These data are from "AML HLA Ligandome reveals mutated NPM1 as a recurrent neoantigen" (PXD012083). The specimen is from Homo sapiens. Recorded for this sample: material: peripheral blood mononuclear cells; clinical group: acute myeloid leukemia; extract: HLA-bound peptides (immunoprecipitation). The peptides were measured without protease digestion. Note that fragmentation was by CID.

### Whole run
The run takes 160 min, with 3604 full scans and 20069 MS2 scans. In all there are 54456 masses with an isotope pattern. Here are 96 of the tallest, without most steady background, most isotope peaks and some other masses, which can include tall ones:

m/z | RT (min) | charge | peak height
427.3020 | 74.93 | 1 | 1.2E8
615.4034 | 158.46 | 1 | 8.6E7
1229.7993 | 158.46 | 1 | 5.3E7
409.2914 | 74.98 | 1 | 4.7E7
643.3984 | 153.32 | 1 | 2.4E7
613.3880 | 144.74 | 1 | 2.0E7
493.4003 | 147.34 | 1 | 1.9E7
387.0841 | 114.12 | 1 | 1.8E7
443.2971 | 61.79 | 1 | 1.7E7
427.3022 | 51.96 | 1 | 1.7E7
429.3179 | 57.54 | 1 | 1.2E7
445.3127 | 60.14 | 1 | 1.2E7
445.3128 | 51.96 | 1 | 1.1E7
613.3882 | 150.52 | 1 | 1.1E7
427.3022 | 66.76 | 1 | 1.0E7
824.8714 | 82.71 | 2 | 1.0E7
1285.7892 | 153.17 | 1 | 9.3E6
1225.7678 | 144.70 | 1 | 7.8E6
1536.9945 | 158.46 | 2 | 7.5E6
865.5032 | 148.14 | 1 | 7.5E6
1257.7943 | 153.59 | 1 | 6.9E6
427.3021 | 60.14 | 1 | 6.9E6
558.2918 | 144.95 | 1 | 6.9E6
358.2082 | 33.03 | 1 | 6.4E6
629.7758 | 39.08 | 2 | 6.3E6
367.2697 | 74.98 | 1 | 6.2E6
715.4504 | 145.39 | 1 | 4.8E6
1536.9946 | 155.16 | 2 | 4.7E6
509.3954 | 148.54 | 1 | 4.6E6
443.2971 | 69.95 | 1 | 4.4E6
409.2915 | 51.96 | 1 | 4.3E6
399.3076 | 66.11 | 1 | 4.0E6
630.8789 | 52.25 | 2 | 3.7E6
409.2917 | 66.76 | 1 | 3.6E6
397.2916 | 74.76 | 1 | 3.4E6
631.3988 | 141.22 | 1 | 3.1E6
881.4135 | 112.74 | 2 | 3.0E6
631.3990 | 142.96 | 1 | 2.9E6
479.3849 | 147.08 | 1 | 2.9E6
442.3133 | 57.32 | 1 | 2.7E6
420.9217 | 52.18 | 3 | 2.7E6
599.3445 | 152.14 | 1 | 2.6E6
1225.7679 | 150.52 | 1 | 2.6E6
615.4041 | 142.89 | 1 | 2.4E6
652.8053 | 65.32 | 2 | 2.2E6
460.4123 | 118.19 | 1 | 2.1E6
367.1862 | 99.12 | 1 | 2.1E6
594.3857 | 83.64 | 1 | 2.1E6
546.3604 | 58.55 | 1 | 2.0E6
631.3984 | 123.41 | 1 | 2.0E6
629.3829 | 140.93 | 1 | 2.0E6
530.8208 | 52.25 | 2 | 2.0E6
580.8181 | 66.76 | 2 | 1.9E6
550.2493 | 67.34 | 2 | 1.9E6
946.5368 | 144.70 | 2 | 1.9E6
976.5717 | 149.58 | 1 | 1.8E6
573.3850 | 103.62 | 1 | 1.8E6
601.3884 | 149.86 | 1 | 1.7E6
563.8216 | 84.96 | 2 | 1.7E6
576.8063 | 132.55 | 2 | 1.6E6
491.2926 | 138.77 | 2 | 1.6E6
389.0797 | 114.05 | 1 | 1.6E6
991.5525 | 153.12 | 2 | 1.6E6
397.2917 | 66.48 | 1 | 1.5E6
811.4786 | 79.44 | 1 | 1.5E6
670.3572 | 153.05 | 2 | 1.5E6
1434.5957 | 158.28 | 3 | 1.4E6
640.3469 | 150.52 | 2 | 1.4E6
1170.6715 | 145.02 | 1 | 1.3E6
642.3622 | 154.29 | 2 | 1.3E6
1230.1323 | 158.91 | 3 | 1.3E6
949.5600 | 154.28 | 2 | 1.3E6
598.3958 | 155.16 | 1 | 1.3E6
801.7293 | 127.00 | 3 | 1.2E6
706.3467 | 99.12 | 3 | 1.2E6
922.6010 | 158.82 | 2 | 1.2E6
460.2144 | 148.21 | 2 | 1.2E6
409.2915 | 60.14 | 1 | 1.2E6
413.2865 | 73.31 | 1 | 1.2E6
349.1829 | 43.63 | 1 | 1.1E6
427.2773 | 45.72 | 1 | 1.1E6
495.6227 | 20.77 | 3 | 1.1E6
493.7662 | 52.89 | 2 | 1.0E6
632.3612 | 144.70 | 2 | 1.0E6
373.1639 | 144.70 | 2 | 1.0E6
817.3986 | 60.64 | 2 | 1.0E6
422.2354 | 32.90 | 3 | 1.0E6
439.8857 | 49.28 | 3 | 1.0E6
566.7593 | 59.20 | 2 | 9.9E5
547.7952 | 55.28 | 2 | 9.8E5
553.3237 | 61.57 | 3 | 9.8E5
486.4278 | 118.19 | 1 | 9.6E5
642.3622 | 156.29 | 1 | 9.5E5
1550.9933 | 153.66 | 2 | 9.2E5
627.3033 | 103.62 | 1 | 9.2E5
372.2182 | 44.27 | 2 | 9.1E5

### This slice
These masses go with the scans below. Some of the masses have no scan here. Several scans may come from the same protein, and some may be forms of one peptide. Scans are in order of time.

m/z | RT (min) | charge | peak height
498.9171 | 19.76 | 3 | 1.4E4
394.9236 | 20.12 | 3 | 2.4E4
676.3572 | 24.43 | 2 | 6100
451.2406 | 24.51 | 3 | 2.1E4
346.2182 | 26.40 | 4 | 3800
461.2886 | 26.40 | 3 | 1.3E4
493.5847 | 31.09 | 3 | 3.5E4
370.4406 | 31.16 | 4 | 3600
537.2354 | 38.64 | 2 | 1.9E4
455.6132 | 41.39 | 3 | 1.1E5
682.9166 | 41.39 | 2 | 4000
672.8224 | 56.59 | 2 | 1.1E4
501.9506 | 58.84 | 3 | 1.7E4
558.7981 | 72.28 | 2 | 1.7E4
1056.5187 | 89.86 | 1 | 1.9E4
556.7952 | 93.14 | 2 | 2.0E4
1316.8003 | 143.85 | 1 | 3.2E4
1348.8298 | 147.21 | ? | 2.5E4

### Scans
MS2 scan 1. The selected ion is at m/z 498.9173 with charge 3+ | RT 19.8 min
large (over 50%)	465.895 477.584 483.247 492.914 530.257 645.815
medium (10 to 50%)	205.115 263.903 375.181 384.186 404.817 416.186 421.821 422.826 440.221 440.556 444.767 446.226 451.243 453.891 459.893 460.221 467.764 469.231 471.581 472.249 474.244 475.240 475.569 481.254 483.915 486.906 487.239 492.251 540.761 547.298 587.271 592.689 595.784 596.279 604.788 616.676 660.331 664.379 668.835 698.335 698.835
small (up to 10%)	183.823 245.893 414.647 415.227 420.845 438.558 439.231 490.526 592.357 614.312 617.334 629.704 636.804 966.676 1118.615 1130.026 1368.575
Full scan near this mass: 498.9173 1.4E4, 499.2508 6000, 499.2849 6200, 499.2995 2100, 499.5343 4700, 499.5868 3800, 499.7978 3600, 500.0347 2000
Labelled peaks: 205.115 -> y2, 439.231 -> y4, 664.379 -> y6, 483.247 -> y9^2, 540.761 -> y10^2, 604.788 -> y11^2, 668.835 -> y12^2, 475.240 -> y13^3, 415.227 -> b4, 530.257 -> b5, 587.271 -> b6, 416.186 -> b8^2, 645.815 -> b12^2, 446.226 -> y8-17^2, 474.244 -> y9-18^2, 595.784 -> y11-18^2, 596.279 -> y11-17^2, 660.331 -> y12-17^2, 636.804 -> b12-18^2, 477.584 -> parent-64^3, 492.914 -> parent-18^3, 547.298 -> internal PKPHS
Putative peptide: ASKQDGPM(+15.99)PKPHSV
Assignment confidence: 99%
Other contenders: none
Source protein: Vesicle-associated membrane protein-associated protein A (VAPA, Q9P0L0)

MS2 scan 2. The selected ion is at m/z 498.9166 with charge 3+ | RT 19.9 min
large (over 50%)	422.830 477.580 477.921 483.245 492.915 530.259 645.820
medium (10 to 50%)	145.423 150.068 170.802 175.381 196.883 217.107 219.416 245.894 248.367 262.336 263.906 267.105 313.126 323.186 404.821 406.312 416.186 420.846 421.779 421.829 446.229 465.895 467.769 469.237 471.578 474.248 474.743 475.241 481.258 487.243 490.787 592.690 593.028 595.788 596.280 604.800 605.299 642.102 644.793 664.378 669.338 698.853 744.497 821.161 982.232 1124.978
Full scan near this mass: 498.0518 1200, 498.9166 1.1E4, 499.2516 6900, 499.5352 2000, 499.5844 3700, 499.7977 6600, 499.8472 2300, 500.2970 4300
The same precursor as scan 1 and at about the same time. Shared peaks include scan 1's b5, b8^2, b12^2, y6, y9^2, y11^2 and y13^3.
Labelled peaks: 664.378 -> y6, 483.245 -> y9^2, 604.800 -> y11^2, 475.241 -> y13^3, 530.259 -> b5, 416.186 -> b8^2, 645.820 -> b12^2, 446.229 -> y8-17^2, 474.248 -> y9-18^2, 474.743 -> y9-17^2, 595.788 -> y11-18^2, 596.280 -> y11-17^2, 492.915 -> parent-18^3, 605.299 -> y11^2 isotope
Putative peptide: ASKQDGPM(+15.99)PKPHSV
Assignment confidence: 90%
Other contenders: none
Source protein: Vesicle-associated membrane protein-associated protein A (VAPA, Q9P0L0)

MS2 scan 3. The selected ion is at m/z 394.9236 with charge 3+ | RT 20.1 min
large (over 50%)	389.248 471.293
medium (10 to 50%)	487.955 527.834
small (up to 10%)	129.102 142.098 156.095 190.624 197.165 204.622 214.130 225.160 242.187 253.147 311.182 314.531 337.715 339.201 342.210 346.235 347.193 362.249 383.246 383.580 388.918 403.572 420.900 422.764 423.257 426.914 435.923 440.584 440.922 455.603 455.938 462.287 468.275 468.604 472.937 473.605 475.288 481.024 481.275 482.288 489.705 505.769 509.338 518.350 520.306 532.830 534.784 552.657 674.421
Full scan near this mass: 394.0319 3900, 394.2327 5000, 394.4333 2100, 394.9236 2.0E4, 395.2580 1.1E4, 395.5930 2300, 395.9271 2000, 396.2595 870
Labelled peaks: 347.193 -> y3, 475.288 -> y4, 674.421 -> y6, 337.715 -> y6^2, 422.764 -> y8^2, 471.293 -> y9^2, 314.531 -> y9^3, 527.834 -> y10^2, 242.187 -> b2, 509.338 -> b5, 518.350 -> b10^2, 462.287 -> y9-18^2, 225.160 -> b2-17, 388.918 -> parent-18^3, 389.248 -> parent-17^3, 339.201 -> internal PGIA
Putative peptide: KLPGIAKKKAE
Assignment confidence: 99%
Other contenders: none
Source protein: Reticulon-3 (RTN3, O95197)

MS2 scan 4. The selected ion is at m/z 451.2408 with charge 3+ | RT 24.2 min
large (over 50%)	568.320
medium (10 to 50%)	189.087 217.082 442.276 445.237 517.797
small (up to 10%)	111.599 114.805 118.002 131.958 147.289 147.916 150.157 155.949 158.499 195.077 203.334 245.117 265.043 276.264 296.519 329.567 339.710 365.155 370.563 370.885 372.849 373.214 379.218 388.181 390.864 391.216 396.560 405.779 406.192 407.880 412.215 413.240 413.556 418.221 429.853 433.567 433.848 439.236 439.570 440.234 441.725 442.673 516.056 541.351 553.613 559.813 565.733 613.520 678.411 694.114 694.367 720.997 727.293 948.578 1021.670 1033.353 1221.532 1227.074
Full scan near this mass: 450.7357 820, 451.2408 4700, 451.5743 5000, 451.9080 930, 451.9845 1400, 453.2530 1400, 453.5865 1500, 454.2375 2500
Labelled peaks: 442.276 -> y4, 541.351 -> y5, 678.411 -> y6, 339.710 -> y6^2, 517.797 -> y10^2, 568.320 -> y11^2, 379.218 -> y11^3, 217.082 -> b2, 406.192 -> b8^2, 559.813 -> y11-17^2, 189.087 -> a2, 445.237 -> parent-18^3
Putative peptide: SETGNGKHVPRAV
Assignment confidence: 90%
Other contenders: none
Source protein: Tubulin alpha-8 chain (TUBA8, Q9NY65)

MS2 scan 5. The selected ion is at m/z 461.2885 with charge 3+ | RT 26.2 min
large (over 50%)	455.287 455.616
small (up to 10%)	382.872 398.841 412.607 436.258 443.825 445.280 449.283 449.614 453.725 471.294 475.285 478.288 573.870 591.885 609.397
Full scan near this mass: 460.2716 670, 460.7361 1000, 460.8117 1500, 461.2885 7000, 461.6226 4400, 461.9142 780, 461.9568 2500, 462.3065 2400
Labelled peaks: 475.285 -> y4, 471.294 -> y9^2, 591.885 -> y11^2, 445.280 -> b9-18^2, 573.870 -> b11-17^2, 609.397 -> b12-17^2, 455.287 -> parent-18^3, 455.616 -> parent-17^3
Putative peptide: QAKLPGIAKKKAE
Assignment confidence: 90%
Other contenders: none
Source protein: Reticulon-3 (RTN3, O95197)

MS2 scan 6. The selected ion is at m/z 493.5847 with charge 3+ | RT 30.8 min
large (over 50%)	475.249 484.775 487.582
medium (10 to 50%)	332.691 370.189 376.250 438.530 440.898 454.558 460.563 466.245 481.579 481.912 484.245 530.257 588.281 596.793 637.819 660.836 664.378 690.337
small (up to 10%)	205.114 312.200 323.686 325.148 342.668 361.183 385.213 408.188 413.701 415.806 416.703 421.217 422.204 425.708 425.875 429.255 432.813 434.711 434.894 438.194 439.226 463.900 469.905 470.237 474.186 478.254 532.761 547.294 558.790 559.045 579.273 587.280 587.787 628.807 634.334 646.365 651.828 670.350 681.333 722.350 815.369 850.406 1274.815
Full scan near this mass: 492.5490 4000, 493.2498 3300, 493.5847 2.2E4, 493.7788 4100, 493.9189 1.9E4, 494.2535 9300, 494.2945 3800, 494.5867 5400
Against scan 2, this peptide measures about 16.00 Da lighter. Recurring here: scan 2's b5 and y6. Shifted by that mass, divided by the ion's charge: scan 2's b8^2 to 408.188, b12^2 to 637.819, y9^2 to 475.249, y11^2 to 596.793, y13^3 to 469.905.
Labelled peaks: 439.226 -> y4, 664.378 -> y6, 332.691 -> y6^2, 475.249 -> y9^2, 532.761 -> y10^2, 596.793 -> y11^2, 660.836 -> y12^2, 440.898 -> y12^3, 469.905 -> y13^3, 530.257 -> b5, 587.280 -> b6, 342.668 -> b7^2, 815.369 -> b8, 408.188 -> b8^2, 637.819 -> b12^2, 681.333 -> b13^2, 421.217 -> y4-18, 646.365 -> y6-18, 323.686 -> y6-18^2, 466.245 -> y9-18^2, 587.787 -> y11-18^2, 588.281 -> y11-17^2, 651.828 -> y12-18^2, 628.807 -> b12-18^2, 487.582 -> parent-18^3, 547.294 -> internal PKPHS, 470.237 -> y13^3 isotope
Putative peptide: ASKQDGPMPKPHSV
Assignment confidence: 99%
Other contenders: none
Source protein: Vesicle-associated membrane protein-associated protein A (VAPA, Q9P0L0)

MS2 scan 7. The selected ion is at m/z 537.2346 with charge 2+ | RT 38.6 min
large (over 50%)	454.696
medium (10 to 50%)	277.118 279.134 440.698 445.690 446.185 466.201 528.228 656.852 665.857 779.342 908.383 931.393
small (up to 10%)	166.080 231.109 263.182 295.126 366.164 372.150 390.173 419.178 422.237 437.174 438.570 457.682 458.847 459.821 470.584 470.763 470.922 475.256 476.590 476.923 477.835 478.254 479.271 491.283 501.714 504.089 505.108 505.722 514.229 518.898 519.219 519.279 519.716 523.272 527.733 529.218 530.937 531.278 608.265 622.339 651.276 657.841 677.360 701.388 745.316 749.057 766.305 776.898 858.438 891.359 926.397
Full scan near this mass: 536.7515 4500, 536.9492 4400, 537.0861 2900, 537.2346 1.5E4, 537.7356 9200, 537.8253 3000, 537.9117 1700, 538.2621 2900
Labelled peaks: 295.126 -> y2, 608.265 -> y6, 745.316 -> y7, 931.393 -> y9, 501.714 -> y10^2, 466.201 -> b5, 651.276 -> b8, 779.342 -> b9, 390.173 -> b9^2, 908.383 -> b10, 454.696 -> b10^2, 277.118 -> y2-18, 519.219 -> y5-18, 457.682 -> y9-17^2, 891.359 -> b10-17, 445.690 -> b10-18^2, 446.185 -> b10-17^2, 528.228 -> parent-18^2, 372.150 -> internal GGQE
Putative peptide: AAGEHAGGQEF
Assignment confidence: 99%
Other contenders: none
Source protein: Apolipoprotein B receptor (APOBR, Q0VD83)

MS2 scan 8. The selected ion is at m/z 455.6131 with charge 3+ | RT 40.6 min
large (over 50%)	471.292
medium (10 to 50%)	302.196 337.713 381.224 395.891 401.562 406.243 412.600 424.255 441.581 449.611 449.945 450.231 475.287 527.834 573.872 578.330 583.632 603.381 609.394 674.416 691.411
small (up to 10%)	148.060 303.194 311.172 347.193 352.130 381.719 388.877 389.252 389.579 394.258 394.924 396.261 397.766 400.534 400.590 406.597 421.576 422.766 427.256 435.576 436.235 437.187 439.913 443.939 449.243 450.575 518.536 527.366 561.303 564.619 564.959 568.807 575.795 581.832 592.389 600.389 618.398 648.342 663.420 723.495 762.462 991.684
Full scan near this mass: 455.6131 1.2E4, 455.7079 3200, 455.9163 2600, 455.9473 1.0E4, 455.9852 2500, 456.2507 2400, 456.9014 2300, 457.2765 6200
Compared with scan 3, the neutral mass is about 182.07 Da heavier. The peaks in common include that scan's y3, y4, y6, y6^2, y8^2, y9^2 and y10^2. Moved by the same mass, divided by the ion's charge: scan 3's b2 to 424.255 (b4 here), b5 to 691.411 (b7 here), b10^2 to 609.394 (b12^2 here).
Labelled peaks: 148.060 -> y1, 347.193 -> y3, 475.287 -> y4, 603.381 -> y5, 302.196 -> y5^2, 674.416 -> y6, 337.713 -> y6^2, 394.258 -> y7^2, 422.766 -> y8^2, 471.292 -> y9^2, 527.834 -> y10^2, 394.924 -> y11^3, 311.172 -> b3, 424.255 -> b4, 578.330 -> b6, 691.411 -> b7, 762.462 -> b8, 573.872 -> b11^2, 609.394 -> b12^2, 618.398 -> y12-18^2, 406.243 -> b4-18, 561.303 -> b6-17, 600.389 -> b12-18^2, 396.261 -> a4, 663.420 -> a7, 449.611 -> parent-18^3, 449.945 -> parent-17^3
Putative peptide: (-17.03)-QAKLPGIAKKKAE
Assignment confidence: 99%
Other contenders: none
Source protein: Reticulon-3 (RTN3, O95197)

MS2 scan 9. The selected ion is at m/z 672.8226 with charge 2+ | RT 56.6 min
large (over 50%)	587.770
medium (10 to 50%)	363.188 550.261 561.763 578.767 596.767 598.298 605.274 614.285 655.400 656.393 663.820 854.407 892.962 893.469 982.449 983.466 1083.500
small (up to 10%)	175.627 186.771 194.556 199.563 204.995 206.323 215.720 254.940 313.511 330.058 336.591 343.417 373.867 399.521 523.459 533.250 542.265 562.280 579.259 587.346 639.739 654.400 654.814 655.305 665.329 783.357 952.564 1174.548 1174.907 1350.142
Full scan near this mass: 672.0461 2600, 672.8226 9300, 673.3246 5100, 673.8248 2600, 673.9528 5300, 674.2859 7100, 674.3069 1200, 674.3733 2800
Labelled peaks: 363.188 -> y4, 562.280 -> y6, 1174.548 -> y11, 587.770 -> y11^2, 783.357 -> b7, 854.407 -> b8, 982.449 -> b9, 1083.500 -> b10, 542.265 -> b10^2, 614.285 -> b12^2, 578.767 -> y11-18^2, 579.259 -> y11-17^2, 533.250 -> b10-18^2, 561.763 -> b11-18^2, 605.274 -> b12-18^2, 663.820 -> parent-18^2
Putative peptide: GLPDREDAQTGSV
Assignment confidence: 99%
Other contenders: none
Source protein: Apolipoprotein B receptor (APOBR, Q0VD83)

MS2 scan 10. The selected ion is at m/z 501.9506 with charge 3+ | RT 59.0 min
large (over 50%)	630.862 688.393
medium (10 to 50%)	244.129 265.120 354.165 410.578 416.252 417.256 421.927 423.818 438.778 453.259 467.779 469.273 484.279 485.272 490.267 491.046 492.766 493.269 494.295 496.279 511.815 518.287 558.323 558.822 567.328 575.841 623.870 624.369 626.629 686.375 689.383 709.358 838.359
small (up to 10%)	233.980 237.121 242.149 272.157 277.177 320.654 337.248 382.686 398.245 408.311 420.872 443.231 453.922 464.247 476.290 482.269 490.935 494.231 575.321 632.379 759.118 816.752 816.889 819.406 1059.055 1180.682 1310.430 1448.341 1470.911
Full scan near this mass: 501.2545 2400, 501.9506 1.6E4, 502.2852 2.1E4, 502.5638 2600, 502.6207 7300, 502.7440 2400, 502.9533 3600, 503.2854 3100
Labelled peaks: 244.129 -> y2, 469.273 -> y4, 398.245 -> y7^2, 476.290 -> y8^2, 511.815 -> y9^2, 575.841 -> y10^2, 632.379 -> y11^2, 421.927 -> y11^3, 354.165 -> b3, 709.358 -> b6, 518.287 -> b9^2, 630.862 -> b11^2, 467.779 -> y8-17^2, 567.328 -> y10-17^2, 623.870 -> y11-17^2, 688.393 -> y12-17^2, 496.279 -> parent-17^3, 242.149 -> internal LQ, 624.369 -> y11-17^2 isotope
Putative peptide: (-17.03)-QELQARLGRPKPQ
Assignment confidence: 99%
Other contenders: none
Source protein: Apolipoprotein B receptor (APOBR, Q0VD83)

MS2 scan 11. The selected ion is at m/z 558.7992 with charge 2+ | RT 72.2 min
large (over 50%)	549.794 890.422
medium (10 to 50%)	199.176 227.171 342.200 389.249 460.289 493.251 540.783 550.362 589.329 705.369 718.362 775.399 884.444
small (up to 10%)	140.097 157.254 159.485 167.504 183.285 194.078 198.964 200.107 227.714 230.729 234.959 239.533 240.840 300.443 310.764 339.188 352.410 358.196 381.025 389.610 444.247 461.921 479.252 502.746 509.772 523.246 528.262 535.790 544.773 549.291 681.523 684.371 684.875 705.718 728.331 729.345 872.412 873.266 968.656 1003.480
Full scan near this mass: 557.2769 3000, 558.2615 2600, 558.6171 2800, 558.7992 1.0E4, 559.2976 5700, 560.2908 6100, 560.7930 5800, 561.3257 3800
Labelled peaks: 389.249 -> y3, 460.289 -> y4, 589.329 -> y5, 718.362 -> y6, 775.399 -> y7, 890.422 -> y8, 227.171 -> b2, 342.200 -> b3, 528.262 -> b5, 884.444 -> b8, 493.251 -> b9^2, 872.412 -> y8-18, 549.794 -> parent-18^2
Putative peptide: ILDGEEARTI
Assignment confidence: 99%
Other contenders: none
Source protein: Apolipoprotein B receptor (APOBR, Q0VD83)

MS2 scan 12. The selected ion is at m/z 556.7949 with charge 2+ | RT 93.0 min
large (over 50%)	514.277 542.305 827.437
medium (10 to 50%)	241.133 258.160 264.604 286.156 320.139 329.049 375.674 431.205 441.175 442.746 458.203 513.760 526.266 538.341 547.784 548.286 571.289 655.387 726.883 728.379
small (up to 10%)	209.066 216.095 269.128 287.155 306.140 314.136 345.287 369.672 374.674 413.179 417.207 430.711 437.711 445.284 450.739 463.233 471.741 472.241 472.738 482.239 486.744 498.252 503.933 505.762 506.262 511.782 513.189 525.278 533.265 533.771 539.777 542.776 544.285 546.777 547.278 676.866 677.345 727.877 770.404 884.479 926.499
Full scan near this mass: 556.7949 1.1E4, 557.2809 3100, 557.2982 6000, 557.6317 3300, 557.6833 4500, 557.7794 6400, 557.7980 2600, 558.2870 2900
Labelled peaks: 542.305 -> y5, 655.387 -> y6, 770.404 -> y7, 827.437 -> y8, 926.499 -> y9, 286.156 -> b2, 458.203 -> b4, 571.289 -> b5, 498.252 -> b9^2, 525.278 -> y5-17, 258.160 -> a2, 547.784 -> parent-18^2, 548.286 -> parent-17^2
Putative peptide: WVGDLPNGRV
Assignment confidence: 99%
Other contenders: none
Source protein: Mucin-like protein 1 (MUCL1, Q96DR8)

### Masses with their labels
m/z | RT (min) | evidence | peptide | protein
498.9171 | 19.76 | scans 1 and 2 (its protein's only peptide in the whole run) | ASKQDGPM(+15.99)PKPHSV | VAPA (rests on one peptide)
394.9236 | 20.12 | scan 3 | KLPGIAKKKAE | RTN3
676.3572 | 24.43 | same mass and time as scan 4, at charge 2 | SETGNGKHVPRAV | TUBA8
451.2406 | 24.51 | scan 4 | SETGNGKHVPRAV | TUBA8
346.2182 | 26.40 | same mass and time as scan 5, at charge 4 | QAKLPGIAKKKAE | RTN3
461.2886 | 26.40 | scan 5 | QAKLPGIAKKKAE | RTN3
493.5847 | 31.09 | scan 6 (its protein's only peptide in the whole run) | ASKQDGPMPKPHSV | VAPA (rests on one peptide)
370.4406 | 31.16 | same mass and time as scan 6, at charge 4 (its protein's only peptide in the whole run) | ASKQDGPMPKPHSV | VAPA (rests on one peptide)
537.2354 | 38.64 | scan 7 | AAGEHAGGQEF | APOBR
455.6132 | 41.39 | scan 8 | (-17.03)-QAKLPGIAKKKAE | RTN3
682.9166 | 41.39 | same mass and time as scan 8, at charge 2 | (-17.03)-QAKLPGIAKKKAE | RTN3
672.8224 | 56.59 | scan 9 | GLPDREDAQTGSV | APOBR
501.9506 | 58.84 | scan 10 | (-17.03)-QELQARLGRPKPQ | APOBR
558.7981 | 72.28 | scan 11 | ILDGEEARTI | APOBR
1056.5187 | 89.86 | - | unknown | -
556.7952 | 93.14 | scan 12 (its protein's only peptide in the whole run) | WVGDLPNGRV | MUCL1 (rests on one peptide)
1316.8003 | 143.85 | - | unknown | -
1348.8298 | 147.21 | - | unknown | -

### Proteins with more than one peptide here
- Scans 3, 5 and 8: 2 peptides of Reticulon-3 (RTN3, O95197). These scans cover residues 1020-1032 of its 1032 residues.
- Scans 7, 9, 10 and 11: 4 peptides of Apolipoprotein B receptor (APOBR, Q0VD83). These scans cover residues 295-304, 748-760, 799-809 and 1085-1097 of its 1097 residues.